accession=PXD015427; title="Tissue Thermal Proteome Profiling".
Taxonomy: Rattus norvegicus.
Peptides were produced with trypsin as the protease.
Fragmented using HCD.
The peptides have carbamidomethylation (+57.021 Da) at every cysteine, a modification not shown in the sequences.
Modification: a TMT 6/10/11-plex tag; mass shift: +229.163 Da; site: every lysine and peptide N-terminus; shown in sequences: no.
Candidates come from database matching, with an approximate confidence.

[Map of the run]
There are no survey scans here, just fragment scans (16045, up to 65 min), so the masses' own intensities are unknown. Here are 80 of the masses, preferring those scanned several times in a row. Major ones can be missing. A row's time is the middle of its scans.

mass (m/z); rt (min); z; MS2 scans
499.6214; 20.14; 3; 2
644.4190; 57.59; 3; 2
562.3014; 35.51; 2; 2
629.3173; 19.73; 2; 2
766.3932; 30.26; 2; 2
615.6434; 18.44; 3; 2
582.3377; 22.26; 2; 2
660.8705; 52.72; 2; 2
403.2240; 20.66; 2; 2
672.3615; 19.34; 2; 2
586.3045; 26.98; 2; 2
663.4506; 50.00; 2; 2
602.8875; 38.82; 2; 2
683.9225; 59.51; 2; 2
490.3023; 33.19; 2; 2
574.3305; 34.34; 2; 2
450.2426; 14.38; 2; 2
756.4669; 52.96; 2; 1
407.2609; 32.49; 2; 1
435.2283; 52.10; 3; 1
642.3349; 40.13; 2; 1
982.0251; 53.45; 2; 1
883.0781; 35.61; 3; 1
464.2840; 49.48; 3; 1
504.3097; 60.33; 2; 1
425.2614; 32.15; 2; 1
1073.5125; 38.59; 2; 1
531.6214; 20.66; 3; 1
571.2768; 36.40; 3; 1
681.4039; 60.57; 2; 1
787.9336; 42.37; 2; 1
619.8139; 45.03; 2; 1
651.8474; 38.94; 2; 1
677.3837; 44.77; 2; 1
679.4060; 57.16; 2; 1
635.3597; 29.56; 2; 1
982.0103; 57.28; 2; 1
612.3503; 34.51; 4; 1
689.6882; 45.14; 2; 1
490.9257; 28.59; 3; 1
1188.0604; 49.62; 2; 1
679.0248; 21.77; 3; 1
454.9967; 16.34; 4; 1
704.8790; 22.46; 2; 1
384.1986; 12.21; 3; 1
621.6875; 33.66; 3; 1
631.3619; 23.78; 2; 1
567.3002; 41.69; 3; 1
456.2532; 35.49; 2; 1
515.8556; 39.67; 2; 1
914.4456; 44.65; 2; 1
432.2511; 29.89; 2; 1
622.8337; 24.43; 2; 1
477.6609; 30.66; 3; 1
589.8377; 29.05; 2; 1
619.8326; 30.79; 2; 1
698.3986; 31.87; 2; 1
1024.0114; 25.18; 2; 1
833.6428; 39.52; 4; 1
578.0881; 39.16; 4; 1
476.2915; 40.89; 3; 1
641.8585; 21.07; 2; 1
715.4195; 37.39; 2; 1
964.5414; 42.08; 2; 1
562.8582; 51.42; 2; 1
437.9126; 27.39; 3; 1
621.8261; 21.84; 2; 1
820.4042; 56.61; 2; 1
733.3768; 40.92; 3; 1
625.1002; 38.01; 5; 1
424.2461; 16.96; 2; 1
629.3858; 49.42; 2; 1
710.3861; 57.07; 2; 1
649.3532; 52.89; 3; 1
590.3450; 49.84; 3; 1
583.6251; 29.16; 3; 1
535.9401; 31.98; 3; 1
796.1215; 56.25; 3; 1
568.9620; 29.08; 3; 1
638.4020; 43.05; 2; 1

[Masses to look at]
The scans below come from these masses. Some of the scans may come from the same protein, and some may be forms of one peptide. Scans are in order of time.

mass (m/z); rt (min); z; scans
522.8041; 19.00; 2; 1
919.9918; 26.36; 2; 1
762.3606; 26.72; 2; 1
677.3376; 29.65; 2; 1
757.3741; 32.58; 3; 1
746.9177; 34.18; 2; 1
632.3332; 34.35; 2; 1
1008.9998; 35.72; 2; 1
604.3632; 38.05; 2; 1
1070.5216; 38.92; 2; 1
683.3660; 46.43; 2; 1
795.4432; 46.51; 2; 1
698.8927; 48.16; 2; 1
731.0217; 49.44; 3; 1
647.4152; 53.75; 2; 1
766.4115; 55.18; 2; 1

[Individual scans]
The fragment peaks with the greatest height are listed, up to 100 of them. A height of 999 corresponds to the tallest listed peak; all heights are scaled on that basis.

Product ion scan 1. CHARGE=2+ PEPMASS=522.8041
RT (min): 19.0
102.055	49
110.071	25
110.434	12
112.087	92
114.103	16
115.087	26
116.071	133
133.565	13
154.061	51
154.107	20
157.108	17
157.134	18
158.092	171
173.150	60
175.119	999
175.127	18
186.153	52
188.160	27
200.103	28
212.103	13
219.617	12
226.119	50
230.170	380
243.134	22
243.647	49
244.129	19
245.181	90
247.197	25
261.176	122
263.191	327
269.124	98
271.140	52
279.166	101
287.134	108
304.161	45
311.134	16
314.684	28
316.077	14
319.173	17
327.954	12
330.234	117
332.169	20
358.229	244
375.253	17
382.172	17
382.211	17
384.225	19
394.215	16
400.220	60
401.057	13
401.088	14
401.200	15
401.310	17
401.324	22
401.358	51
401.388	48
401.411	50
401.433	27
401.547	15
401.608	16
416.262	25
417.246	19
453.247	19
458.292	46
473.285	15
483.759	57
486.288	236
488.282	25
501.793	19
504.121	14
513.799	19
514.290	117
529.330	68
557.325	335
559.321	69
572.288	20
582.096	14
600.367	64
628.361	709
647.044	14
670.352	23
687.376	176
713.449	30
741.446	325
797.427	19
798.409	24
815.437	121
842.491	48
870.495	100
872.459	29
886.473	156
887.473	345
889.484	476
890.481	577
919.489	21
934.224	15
Labelled peaks: 175.119 -> y1, 304.161 -> y2, 417.246 -> y3, 488.282 -> y4, 559.321 -> y5, 687.376 -> y6, 358.229 -> b1, 486.288 -> b2, 557.325 -> b3, 628.361 -> b4, 741.446 -> b5, 870.495 -> b6, 157.108 -> y1-H2O, 158.092 -> y1-NH3, 287.134 -> y2-NH3, 400.220 -> y3-NH3, 670.352 -> y6-NH3, 330.234 -> a1, 458.292 -> a2, 529.330 -> a3, 600.367 -> a4, 713.449 -> a5, 842.491 -> a6, 513.799 -> precursor-H2O++, 514.290 -> precursor-NH3++, 200.103 -> internal QA, 243.134 -> internal LE, 271.140 -> internal QAA, 384.225 -> internal QAAL, 102.055 -> E immonium, 112.087 -> R-NH3 immonium, 230.170 -> intact tag
Top hit: QQAALER [99%]

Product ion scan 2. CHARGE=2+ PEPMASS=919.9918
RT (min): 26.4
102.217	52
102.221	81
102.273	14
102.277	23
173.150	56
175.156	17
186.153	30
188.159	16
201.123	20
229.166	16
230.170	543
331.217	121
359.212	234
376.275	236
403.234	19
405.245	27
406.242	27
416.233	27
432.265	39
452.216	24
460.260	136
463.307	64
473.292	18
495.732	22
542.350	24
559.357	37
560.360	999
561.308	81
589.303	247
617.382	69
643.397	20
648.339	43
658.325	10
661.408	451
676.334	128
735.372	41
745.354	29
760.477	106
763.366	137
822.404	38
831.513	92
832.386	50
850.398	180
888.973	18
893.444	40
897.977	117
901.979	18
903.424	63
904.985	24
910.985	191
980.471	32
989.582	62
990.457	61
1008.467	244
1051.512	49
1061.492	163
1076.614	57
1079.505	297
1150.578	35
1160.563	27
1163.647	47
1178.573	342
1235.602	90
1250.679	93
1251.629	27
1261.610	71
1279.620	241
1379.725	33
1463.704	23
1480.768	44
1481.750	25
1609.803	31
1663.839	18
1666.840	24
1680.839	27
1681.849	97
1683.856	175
Labelled peaks: 376.275 -> y1, 463.307 -> y2, 560.360 -> y3, 661.408 -> y4, 760.477 -> y5, 831.513 -> y6, 989.582 -> y8, 1076.614 -> y9, 1163.647 -> y10, 1250.679 -> y11, 1379.725 -> y12, 1480.768 -> y13, 359.212 -> b1, 460.260 -> b2, 589.303 -> b3, 676.334 -> b4, 763.366 -> b5, 850.398 -> b6, 1008.467 -> b8, 1079.505 -> b9, 1178.573 -> b10, 1279.620 -> b11, 1463.704 -> b13, 542.350 -> y3-H2O, 643.397 -> y4-H2O, 658.325 -> b4-H2O, 745.354 -> b5-H2O, 832.386 -> b6-H2O, 903.424 -> b7-H2O, 990.457 -> b8-H2O, 1061.492 -> b9-H2O, 1160.563 -> b10-H2O, 1261.610 -> b11-H2O, 331.217 -> a1, 432.265 -> a2, 561.308 -> a3, 648.339 -> a4, 735.372 -> a5, 822.404 -> a6, 980.471 -> a8, 1051.512 -> a9, 1150.578 -> a10, 1251.629 -> a11, 910.985 -> precursor-H2O++, 201.123 -> internal VT, 230.170 -> intact tag
Top hit: ETESSSASAVTPSK [99%]

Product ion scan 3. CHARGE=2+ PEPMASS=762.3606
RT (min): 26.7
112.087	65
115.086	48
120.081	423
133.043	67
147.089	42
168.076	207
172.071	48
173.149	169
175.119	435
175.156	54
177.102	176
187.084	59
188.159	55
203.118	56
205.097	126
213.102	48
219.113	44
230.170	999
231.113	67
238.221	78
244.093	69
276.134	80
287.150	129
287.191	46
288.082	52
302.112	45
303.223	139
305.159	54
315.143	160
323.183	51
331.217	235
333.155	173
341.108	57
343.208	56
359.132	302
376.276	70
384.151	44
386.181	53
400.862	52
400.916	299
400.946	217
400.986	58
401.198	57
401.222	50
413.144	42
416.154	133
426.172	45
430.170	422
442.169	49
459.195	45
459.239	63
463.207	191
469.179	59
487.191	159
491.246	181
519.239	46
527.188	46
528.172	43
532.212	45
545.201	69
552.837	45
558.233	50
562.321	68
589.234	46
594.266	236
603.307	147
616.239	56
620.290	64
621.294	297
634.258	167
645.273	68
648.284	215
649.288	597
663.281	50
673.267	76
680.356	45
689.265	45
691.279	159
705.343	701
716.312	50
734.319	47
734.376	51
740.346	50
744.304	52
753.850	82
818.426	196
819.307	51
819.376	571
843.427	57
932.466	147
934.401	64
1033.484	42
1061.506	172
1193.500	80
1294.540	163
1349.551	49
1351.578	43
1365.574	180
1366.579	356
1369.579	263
Labelled peaks: 175.119 -> y1, 463.207 -> y3, 819.376 -> y6, 934.401 -> y7, 1193.500 -> y9, 331.217 -> b1, 491.246 -> b2, 705.343 -> b4, 818.426 -> b5, 932.466 -> b6, 1061.506 -> b7, 689.265 -> y5-NH3, 459.195 -> y7-NH3++, 303.223 -> a1, 562.321 -> a3, 753.850 -> precursor-NH3++, 112.087 -> R-NH3 immonium, 133.043 -> C(cam) immonium, 230.170 -> intact tag
Top hit: TCVDINECQR [99%]

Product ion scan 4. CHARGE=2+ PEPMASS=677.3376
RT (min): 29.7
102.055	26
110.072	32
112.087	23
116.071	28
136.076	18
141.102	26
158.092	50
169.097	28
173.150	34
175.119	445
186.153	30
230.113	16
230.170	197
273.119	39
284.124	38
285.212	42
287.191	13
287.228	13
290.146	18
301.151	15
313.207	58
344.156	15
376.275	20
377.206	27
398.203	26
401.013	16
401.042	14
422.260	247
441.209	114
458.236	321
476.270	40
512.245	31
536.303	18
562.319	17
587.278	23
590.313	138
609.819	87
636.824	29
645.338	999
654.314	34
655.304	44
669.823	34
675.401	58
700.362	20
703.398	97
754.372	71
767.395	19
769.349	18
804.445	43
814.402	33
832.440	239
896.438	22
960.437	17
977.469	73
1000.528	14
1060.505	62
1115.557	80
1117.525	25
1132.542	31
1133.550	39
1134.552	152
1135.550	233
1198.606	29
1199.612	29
Labelled peaks: 175.119 -> y1, 290.146 -> y2, 458.236 -> y4, 587.278 -> y5, 700.362 -> y6, 814.402 -> y7, 977.469 -> y8, 377.206 -> b1, 654.314 -> b3, 767.395 -> b4, 896.438 -> b5, 158.092 -> y1-NH3, 273.119 -> y2-NH3, 344.156 -> y3-NH3, 441.209 -> y4-NH3, 960.437 -> y8-NH3, 476.270 -> b2-CH4SO, 590.313 -> b3-CH4SO, 703.398 -> b4-CH4SO, 832.440 -> b5-CH4SO, 1000.528 -> b7-CH4SO, 1115.557 -> b8-CH4SO, 645.338 -> precursor-CH4SO++, 284.124 -> internal PAD, 102.055 -> E immonium, 112.087 -> R-NH3 immonium, 136.076 -> Y immonium, 230.170 -> intact tag
Top hit: M[Oxidation]YNIEPADR [99%]

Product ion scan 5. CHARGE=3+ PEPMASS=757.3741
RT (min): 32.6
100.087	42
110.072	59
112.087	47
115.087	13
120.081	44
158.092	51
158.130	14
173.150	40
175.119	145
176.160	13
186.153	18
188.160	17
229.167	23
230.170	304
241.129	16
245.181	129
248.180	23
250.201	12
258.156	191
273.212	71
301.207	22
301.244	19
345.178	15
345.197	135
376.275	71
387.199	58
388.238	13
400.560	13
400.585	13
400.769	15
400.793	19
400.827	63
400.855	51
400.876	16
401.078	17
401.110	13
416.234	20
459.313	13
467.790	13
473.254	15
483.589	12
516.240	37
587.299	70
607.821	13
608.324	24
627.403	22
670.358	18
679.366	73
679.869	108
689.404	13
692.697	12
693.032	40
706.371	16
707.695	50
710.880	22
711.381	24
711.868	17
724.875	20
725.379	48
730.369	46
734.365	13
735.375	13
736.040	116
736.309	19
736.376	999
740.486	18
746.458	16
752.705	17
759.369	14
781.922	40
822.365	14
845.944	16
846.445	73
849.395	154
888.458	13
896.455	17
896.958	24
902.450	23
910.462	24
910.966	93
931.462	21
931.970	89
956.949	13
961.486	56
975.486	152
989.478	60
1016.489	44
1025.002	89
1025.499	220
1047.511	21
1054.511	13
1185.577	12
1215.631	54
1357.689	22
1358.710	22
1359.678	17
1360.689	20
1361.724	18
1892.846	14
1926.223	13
Labelled peaks: 175.119 -> y1, 822.365 -> y6, 345.197 -> b1, 416.234 -> b2, 473.254 -> b3, 587.299 -> b4, 734.365 -> b5, 849.395 -> b6, 724.875 -> b9++, 845.944 -> b11++, 910.462 -> b12++, 158.092 -> y1-NH3, 258.156 -> y2-CH4SO, 387.199 -> y3-CH4SO, 516.240 -> y4-CH4SO, 388.238 -> a2, 706.371 -> a5, 736.040 -> precursor-CH4SO+++, 112.087 -> R-NH3 immonium, 120.081 -> F immonium, 230.170 -> intact tag
Top hit: DAGNFDQNKLEEEM[Oxidation]R [90%]

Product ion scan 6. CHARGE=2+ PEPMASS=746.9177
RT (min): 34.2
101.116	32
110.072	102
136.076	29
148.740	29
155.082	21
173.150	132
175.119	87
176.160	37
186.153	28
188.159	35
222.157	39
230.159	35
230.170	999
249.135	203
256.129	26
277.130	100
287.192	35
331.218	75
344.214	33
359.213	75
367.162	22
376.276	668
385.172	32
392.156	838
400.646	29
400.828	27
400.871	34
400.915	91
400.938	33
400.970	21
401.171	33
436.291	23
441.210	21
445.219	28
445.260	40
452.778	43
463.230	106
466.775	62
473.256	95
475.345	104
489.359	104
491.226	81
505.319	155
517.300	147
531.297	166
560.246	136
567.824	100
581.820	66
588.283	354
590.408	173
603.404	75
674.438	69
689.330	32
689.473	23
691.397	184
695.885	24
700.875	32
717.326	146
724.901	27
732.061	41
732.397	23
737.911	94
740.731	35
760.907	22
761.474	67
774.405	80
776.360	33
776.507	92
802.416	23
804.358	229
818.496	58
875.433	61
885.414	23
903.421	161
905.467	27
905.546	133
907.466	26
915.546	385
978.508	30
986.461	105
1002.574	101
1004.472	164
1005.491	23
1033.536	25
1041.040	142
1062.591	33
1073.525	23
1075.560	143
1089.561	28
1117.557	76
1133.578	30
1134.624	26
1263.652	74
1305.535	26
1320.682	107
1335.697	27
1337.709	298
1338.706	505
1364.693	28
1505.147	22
Labelled peaks: 376.276 -> y1, 489.359 -> y2, 590.408 -> y3, 689.473 -> y4, 776.507 -> y5, 905.546 -> y6, 287.192 -> b1, 344.214 -> b2, 473.256 -> b3, 588.283 -> b4, 717.326 -> b5, 804.358 -> b6, 903.421 -> b7, 1004.472 -> b8, 1117.557 -> b9, 1002.574 -> y7-H2O, 885.414 -> b7-H2O, 986.461 -> b8-H2O, 445.260 -> a3, 689.330 -> a5, 776.360 -> a6, 875.433 -> a7, 1089.561 -> a9, 737.911 -> precursor-H2O++, 230.170 -> intact tag
Top hit: GGEDESVTLK [99%]

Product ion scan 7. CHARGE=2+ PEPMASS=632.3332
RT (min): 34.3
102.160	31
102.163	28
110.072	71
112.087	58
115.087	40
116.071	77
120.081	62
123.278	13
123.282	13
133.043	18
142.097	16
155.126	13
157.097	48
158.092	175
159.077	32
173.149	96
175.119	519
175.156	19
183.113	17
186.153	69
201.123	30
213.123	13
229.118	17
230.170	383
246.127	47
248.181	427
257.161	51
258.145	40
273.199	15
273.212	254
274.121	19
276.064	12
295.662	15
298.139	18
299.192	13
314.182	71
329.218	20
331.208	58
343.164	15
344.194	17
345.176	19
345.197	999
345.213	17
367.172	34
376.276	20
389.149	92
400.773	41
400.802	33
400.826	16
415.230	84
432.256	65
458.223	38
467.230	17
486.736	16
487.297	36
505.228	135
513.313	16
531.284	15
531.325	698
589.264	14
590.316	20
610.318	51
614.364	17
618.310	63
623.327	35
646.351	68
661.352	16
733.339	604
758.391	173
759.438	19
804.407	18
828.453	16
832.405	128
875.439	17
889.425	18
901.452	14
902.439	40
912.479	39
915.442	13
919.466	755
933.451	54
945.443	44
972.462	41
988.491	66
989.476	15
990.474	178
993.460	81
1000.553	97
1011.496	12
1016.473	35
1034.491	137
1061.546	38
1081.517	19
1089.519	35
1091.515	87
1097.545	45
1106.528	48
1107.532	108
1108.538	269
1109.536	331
Labelled peaks: 175.119 -> y1, 331.208 -> y3, 432.256 -> y4, 531.325 -> y5, 646.351 -> y6, 759.438 -> y7, 919.466 -> y8, 345.197 -> b1, 505.228 -> b2, 618.310 -> b3, 733.339 -> b4, 832.405 -> b5, 933.451 -> b6, 990.474 -> b7, 158.092 -> y1-NH3, 257.161 -> y2-NH3, 314.182 -> y3-NH3, 415.230 -> y4-NH3, 513.313 -> y5-H2O, 901.452 -> y8-H2O, 902.439 -> y8-NH3, 915.442 -> b6-H2O, 972.462 -> b7-H2O, 590.316 -> a3, 804.407 -> a5, 623.327 -> precursor-H2O++, 157.097 -> internal GV, 159.077 -> internal TG, 183.113 -> internal VT-H2O, 201.123 -> internal VT, 229.118 -> internal ID, 246.127 -> internal CI-CO, 258.145 -> internal VTG, 274.121 -> internal CI, 389.149 -> internal CID, 112.087 -> R-NH3 immonium, 133.043 -> C(cam) immonium, 230.170 -> intact tag
Top hit: N[Deamidated]CIDVTGVR [99%]

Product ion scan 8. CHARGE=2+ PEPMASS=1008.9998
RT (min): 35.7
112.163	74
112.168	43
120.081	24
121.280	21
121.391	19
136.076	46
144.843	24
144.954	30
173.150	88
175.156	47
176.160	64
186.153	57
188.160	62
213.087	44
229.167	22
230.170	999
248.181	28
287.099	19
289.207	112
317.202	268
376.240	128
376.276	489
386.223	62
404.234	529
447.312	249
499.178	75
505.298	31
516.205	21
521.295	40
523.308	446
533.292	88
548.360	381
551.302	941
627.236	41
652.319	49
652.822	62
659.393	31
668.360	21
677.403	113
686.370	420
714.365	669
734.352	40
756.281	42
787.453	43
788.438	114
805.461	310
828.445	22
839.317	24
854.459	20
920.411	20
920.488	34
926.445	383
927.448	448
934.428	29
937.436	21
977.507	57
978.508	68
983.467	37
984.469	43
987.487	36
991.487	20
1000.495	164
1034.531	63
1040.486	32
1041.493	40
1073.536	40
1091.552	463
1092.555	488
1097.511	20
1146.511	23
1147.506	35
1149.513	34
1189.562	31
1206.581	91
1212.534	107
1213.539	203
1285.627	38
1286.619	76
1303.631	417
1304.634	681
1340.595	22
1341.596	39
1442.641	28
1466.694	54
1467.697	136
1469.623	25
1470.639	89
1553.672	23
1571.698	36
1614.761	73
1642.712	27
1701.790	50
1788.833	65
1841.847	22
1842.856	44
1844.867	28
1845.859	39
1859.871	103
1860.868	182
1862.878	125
Labelled peaks: 376.276 -> y1, 447.312 -> y2, 548.360 -> y3, 677.403 -> y4, 805.461 -> y5, 920.488 -> y6, 977.507 -> y7, 1034.531 -> y8, 1091.552 -> y9, 1206.581 -> y10, 1303.631 -> y11, 652.319 -> y11++, 1466.694 -> y12, 317.202 -> b1, 404.234 -> b2, 551.302 -> b3, 714.365 -> b4, 926.445 -> b6, 983.467 -> b7, 1040.486 -> b8, 1097.511 -> b9, 1212.534 -> b10, 1340.595 -> b11, 659.393 -> y4-H2O, 787.453 -> y5-H2O, 788.438 -> y5-NH3, 1073.536 -> y9-H2O, 1189.562 -> y10-NH3, 1285.627 -> y11-H2O, 386.223 -> b2-H2O, 533.292 -> b3-H2O, 1553.672 -> b13-NH3, 289.207 -> a1, 376.240 -> a2, 523.308 -> a3, 686.370 -> a4, 213.087 -> internal PD, 287.099 -> internal DGGG, 499.178 -> internal PDGGGD, 120.081 -> F immonium, 136.076 -> Y immonium, 230.170 -> intact tag, 652.822 -> y11++ isotope, 927.448 -> b6 isotope, 978.508 -> y7 isotope, 984.469 -> b7 isotope, 1041.493 -> b8 isotope, 1092.555 -> y9 isotope
Top hit: SSFYPDGGGDQETAK [99%]

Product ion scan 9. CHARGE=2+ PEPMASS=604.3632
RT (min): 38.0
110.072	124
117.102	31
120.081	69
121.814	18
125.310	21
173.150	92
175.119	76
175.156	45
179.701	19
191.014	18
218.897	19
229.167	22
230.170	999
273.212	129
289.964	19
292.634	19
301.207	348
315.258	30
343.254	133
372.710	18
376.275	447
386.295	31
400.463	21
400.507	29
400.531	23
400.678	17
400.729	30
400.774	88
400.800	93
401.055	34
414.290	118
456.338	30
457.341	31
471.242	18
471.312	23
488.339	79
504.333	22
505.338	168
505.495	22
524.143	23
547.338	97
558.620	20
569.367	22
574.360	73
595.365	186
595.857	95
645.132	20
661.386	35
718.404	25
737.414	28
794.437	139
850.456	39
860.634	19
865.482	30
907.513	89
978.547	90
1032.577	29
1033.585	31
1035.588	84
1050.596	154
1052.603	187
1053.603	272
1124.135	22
Labelled peaks: 376.275 -> y1, 547.338 -> y3, 737.414 -> y4, 794.437 -> y5, 907.513 -> y6, 301.207 -> b1, 414.290 -> b2, 471.312 -> b3, 661.386 -> b4, 718.404 -> b5, 273.212 -> a1, 386.295 -> a2, 230.170 -> intact tag
Top hit: AIGW[Trp->Kynurenin]GNK [90%]

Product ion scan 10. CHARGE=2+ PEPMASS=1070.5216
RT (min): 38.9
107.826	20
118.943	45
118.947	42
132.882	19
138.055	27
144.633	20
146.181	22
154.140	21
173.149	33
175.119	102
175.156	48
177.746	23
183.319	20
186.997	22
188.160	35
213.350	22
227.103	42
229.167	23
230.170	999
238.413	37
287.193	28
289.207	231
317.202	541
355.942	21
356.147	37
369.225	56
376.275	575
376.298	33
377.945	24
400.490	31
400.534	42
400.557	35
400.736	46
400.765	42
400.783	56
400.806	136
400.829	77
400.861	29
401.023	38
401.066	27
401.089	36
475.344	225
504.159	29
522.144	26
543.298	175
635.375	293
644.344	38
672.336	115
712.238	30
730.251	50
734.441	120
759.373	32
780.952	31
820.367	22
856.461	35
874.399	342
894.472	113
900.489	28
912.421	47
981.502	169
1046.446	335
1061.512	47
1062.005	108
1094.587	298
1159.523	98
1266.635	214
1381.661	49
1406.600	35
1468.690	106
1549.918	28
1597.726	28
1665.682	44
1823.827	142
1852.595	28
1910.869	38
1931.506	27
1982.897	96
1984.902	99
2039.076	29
Labelled peaks: 376.275 -> y1, 475.344 -> y2, 635.375 -> y3, 734.441 -> y4, 894.472 -> y5, 981.502 -> y6, 1094.587 -> y7, 1266.635 -> y9, 1381.661 -> y10, 1468.690 -> y11, 1597.726 -> y12, 1823.827 -> y14, 912.421 -> y14++, 317.202 -> b1, 543.298 -> b3, 672.336 -> b4, 759.373 -> b5, 874.399 -> b6, 1046.446 -> b8, 1159.523 -> b9, 1406.600 -> b11, 1665.682 -> b13, 289.207 -> a1, 644.344 -> a4, 1061.512 -> precursor-H2O++, 1062.005 -> precursor-NH3++, 227.103 -> internal PE, 356.147 -> internal PEE, 230.170 -> intact tag
Top hit: SPEESDGDLSCVCVK [99%]

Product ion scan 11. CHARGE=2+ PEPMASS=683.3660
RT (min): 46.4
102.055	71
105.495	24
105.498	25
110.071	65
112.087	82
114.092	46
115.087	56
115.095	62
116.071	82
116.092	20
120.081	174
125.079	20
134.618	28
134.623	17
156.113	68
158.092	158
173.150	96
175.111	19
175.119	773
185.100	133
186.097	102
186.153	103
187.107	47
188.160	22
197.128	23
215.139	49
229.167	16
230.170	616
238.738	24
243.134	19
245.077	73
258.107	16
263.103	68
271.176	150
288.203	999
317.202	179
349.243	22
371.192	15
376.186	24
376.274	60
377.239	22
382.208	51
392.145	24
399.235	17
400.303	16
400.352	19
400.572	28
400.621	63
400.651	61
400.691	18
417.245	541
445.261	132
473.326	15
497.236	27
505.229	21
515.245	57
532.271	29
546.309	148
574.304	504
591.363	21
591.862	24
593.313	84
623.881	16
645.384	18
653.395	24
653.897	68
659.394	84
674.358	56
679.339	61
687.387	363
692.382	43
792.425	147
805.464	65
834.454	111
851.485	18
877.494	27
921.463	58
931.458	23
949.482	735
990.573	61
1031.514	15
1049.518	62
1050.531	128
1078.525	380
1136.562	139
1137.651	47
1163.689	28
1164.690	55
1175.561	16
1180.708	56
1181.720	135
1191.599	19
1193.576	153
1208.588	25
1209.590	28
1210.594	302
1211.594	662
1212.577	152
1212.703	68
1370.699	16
Labelled peaks: 175.119 -> y1, 288.203 -> y2, 417.245 -> y3, 532.271 -> y4, 679.339 -> y5, 792.425 -> y6, 921.463 -> y7, 1049.518 -> y8, 317.202 -> b1, 445.261 -> b2, 574.304 -> b3, 687.387 -> b4, 834.454 -> b5, 949.482 -> b6, 1078.525 -> b7, 1191.599 -> b8, 158.092 -> y1-NH3, 271.176 -> y2-NH3, 399.235 -> y3-H2O, 515.245 -> y4-NH3, 1031.514 -> y8-H2O, 546.309 -> a3, 659.394 -> a4, 1050.531 -> a7, 674.358 -> precursor-H2O++, 215.139 -> internal EL-CO, 243.134 -> internal EL, 245.077 -> internal DE, 258.107 -> internal QE, 263.103 -> internal FD, 371.192 -> internal QEL, 376.186 -> internal LFD, 392.145 -> internal FDE, 505.229 -> internal ELFD, 102.055 -> E immonium, 112.087 -> R-NH3 immonium, 120.081 -> F immonium, 230.170 -> intact tag
Top hit: SQELFDEIR [99%]

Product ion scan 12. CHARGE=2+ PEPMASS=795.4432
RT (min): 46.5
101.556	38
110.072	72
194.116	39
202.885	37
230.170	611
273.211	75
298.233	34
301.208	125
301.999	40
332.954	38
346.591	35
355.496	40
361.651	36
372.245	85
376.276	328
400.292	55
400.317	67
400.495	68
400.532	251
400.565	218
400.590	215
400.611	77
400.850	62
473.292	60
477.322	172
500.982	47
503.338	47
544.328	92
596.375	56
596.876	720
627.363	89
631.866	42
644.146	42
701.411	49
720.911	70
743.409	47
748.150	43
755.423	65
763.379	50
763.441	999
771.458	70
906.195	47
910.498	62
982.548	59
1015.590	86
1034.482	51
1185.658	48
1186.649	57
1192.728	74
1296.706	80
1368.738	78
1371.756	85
Labelled peaks: 376.276 -> y1, 477.322 -> y2, 771.458 -> y4, 301.208 -> b1, 372.245 -> b2, 473.292 -> b3, 544.328 -> b4, 627.363 -> b5-CH4SO, 755.423 -> b6-CH4SO, 273.211 -> a1, 763.441 -> precursor-CH4SO++, 230.170 -> intact tag
Top hit: AATAM[Oxidation]QFFTK [99%]

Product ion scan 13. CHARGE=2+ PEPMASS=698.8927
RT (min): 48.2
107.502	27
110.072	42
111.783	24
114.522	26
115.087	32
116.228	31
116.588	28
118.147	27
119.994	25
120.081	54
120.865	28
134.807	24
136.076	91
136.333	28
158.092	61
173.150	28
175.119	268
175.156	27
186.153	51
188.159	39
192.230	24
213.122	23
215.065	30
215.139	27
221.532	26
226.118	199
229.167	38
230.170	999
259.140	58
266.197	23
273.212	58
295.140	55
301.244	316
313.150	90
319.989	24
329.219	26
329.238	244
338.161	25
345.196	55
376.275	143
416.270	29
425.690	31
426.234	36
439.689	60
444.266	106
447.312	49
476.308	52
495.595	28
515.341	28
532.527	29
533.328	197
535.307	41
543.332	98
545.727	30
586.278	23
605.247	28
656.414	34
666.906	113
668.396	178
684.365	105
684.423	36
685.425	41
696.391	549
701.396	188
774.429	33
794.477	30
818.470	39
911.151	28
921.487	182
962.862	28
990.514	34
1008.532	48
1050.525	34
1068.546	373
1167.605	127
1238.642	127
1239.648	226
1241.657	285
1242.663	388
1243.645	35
Labelled peaks: 175.119 -> y1, 701.396 -> y6, 1068.546 -> y9, 329.238 -> b1, 476.308 -> b2, 533.328 -> b3, 696.391 -> b4, 1008.532 -> b7, 158.092 -> y1-NH3, 259.140 -> y2-NH3, 684.365 -> y6-NH3, 301.244 -> a1, 668.396 -> a4, 295.140 -> internal PQS-H2O, 313.150 -> internal PQS, 426.234 -> internal PQSL, 120.081 -> F immonium, 136.076 -> Y immonium, 230.170 -> intact tag
Top hit: VFGYPQSLTR [95%]

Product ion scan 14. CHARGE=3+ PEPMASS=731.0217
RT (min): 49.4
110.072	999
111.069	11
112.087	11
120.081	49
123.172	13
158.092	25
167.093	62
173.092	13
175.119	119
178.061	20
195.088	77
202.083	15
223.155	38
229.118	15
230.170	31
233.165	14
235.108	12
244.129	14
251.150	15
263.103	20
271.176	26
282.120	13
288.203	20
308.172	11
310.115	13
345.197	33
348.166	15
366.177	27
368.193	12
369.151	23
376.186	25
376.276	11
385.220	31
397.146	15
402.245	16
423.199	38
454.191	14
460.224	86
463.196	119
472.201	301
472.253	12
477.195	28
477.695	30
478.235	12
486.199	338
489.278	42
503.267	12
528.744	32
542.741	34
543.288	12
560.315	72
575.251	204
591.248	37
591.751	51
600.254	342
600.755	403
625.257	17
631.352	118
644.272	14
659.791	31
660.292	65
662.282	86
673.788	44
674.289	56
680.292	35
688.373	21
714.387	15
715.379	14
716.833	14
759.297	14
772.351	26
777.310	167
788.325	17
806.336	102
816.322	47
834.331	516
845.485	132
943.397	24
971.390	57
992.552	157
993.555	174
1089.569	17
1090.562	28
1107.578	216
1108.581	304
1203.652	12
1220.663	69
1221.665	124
Labelled peaks: 175.119 -> y1, 288.203 -> y2, 402.245 -> y3, 489.278 -> y4, 560.315 -> y5, 631.352 -> y6, 845.485 -> y8, 992.552 -> y9, 1107.578 -> y10, 1220.663 -> y11, 345.197 -> b1, 460.224 -> b2, 575.251 -> b3, 662.282 -> b4, 777.310 -> b5, 834.331 -> b6, 971.390 -> b7, 486.199 -> b7++, 542.741 -> b8++, 600.254 -> b9++, 673.788 -> b10++, 158.092 -> y1-NH3, 271.176 -> y2-NH3, 385.220 -> y3-NH3, 472.253 -> y4-NH3, 543.288 -> y5-NH3, 714.387 -> y7-H2O, 715.379 -> y7-NH3, 1089.569 -> y10-H2O, 1090.562 -> y10-NH3, 644.272 -> b4-H2O, 759.297 -> b5-H2O, 816.322 -> b6-H2O, 477.195 -> b7-H2O++, 591.248 -> b9-H2O++, 806.336 -> a6, 943.397 -> a7, 167.093 -> internal GH-CO, 173.092 -> internal TA, 195.088 -> internal GH, 202.083 -> internal SN, 223.155 -> internal HI-CO, 229.118 -> internal ID, 235.108 -> internal DF-CO, 244.129 -> internal TAA, 251.150 -> internal HI, 263.103 -> internal DF, 308.172 -> internal GHI, 310.115 -> internal N[Deamidated]GH, 366.177 -> internal HID, 376.186 -> internal IDF, 397.146 -> internal SN[Deamidated]GH, 423.199 -> internal N[Deamidated]GHI, 110.072 -> H immonium, 112.087 -> R-NH3 immonium, 120.081 -> F immonium, 230.170 -> intact tag, 477.695 -> b7-H2O++ isotope, 591.751 -> b9-H2O++ isotope, 600.755 -> b9++ isotope, 674.289 -> b10++ isotope, 993.555 -> y9 isotope
Top hit: DDDSN[Deamidated]GHIDFITAASNLR [99%]

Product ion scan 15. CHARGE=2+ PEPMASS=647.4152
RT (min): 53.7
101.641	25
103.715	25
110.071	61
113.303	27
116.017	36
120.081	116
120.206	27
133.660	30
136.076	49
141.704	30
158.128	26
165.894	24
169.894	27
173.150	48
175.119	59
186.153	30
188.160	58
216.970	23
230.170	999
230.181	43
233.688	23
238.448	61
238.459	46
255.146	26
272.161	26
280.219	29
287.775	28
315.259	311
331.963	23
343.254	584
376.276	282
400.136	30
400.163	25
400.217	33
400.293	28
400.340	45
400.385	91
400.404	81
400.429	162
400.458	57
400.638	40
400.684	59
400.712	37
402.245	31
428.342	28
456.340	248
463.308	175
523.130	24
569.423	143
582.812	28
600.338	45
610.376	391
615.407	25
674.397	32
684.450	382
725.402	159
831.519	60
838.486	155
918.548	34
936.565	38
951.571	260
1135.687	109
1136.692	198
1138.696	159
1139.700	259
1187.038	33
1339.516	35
Labelled peaks: 376.276 -> y1, 463.308 -> y2, 610.376 -> y3, 725.402 -> y4, 838.486 -> y5, 951.571 -> y6, 343.254 -> b1, 456.340 -> b2, 569.423 -> b3, 684.450 -> b4, 831.519 -> b5, 918.548 -> b6, 315.259 -> a1, 428.342 -> a2, 120.081 -> F immonium, 230.170 -> intact tag
Top hit: ILLDFSK [99%]

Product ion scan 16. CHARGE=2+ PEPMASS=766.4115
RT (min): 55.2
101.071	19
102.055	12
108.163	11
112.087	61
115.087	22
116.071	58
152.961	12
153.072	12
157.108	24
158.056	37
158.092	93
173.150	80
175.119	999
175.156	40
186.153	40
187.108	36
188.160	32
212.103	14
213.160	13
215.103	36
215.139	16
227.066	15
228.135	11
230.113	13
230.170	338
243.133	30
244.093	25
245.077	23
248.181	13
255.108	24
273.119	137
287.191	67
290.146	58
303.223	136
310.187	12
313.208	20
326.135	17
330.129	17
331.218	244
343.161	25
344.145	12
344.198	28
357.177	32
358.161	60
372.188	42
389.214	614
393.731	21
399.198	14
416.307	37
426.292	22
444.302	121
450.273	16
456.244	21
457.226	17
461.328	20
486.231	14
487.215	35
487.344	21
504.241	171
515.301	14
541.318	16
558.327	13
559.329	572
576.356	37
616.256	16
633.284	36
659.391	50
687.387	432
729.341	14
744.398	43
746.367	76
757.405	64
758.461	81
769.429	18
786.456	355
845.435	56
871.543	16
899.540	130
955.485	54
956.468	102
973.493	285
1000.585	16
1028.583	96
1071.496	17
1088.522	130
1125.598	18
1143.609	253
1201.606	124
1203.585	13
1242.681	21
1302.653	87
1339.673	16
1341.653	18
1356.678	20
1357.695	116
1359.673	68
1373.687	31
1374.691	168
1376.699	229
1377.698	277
Labelled peaks: 175.119 -> y1, 290.146 -> y2, 389.214 -> y3, 504.241 -> y4, 633.284 -> y5, 746.367 -> y6, 845.435 -> y7, 973.493 -> y8, 1088.522 -> y9, 1201.606 -> y10, 331.218 -> b1, 444.302 -> b2, 559.329 -> b3, 687.387 -> b4, 786.456 -> b5, 899.540 -> b6, 1028.583 -> b7, 1143.609 -> b8, 1242.681 -> b9, 1357.695 -> b10, 157.108 -> y1-H2O, 158.092 -> y1-NH3, 273.119 -> y2-NH3, 372.188 -> y3-NH3, 486.231 -> y4-H2O, 487.215 -> y4-NH3, 616.256 -> y5-NH3, 729.341 -> y6-NH3, 955.485 -> y8-H2O, 956.468 -> y8-NH3, 1071.496 -> y9-NH3, 426.292 -> b2-H2O, 541.318 -> b3-H2O, 769.429 -> b5-NH3, 1125.598 -> b8-H2O, 303.223 -> a1, 416.307 -> a2, 659.391 -> a4, 758.461 -> a5, 871.543 -> a6, 1000.585 -> a7, 757.405 -> precursor-H2O++, 187.108 -> internal DV-CO, 213.160 -> internal VL, 215.103 -> internal DV, 215.139 -> internal LE-CO, 227.066 -> internal ED-H2O, 228.135 -> internal QV, 243.133 -> internal LE, 244.093 -> internal DQ, 245.077 -> internal ED, 326.135 -> internal EDV-H2O, 330.129 -> internal DVD, 343.161 -> internal DQV, 344.145 -> internal EDV, 357.177 -> internal LDQ, 358.161 -> internal LED, 456.244 -> internal LDQV, 457.226 -> internal VLED, 101.071 -> Q immonium, 102.055 -> E immonium, 112.087 -> R-NH3 immonium, 230.170 -> intact tag
Top hit: TLDQVLEDVDR [99%]

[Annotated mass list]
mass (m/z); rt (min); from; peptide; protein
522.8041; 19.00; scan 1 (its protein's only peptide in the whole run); QQAALER; Hdac7 (rests on one peptide)
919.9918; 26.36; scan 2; ETESSSASAVTPSK; Usp14
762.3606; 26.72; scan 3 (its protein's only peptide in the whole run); TCVDINECQR; Fbln1 (rests on one peptide)
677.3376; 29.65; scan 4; M[Oxidation]YNIEPADR; Uba6
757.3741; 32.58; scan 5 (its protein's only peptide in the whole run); DAGNFDQNKLEEEM[Oxidation]R; Ddx46 (rests on one peptide)
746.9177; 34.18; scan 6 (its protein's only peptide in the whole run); GGEDESVTLK; Arhgap26 (rests on one peptide)
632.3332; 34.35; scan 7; N[Deamidated]CIDVTGVR; Lman2
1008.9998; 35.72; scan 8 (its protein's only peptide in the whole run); SSFYPDGGGDQETAK; Bclaf1 (rests on one peptide)
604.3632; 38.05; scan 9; AIGW[Trp->Kynurenin]GNK; Mtx2
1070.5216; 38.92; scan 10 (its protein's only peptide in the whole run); SPEESDGDLSCVCVK; Pf4 (rests on one peptide)
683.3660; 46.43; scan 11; SQELFDEIR; Nr3c1
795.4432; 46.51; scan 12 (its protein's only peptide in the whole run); AATAM[Oxidation]QFFTK; Gch1 (rests on one peptide)
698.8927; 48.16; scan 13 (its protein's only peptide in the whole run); VFGYPQSLTR; Znf865 (rests on one peptide)
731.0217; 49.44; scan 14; DDDSN[Deamidated]GHIDFITAASNLR; Uba6
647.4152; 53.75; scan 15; ILLDFSK; Nr3c1
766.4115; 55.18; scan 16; TLDQVLEDVDR; Mtx2

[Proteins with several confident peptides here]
- Scans 4 and 14: 2 peptides of Ubiquitin-like modifier activating enzyme 6 (Uba6, A0ABK0LTY5). These scans cover residues 1116-1133 and 1136-1144 of its 1317 residues.
- Scans 9 and 16: 2 peptides of Metaxin-2 (Mtx2, F7FAZ7). These scans cover residues 171-188 of its 263 residues.
- Scans 11 and 15: 2 peptides of Glucocorticoid receptor (Nr3c1, P06536). These scans cover residues 62-68 and 700-708 of its 795 residues.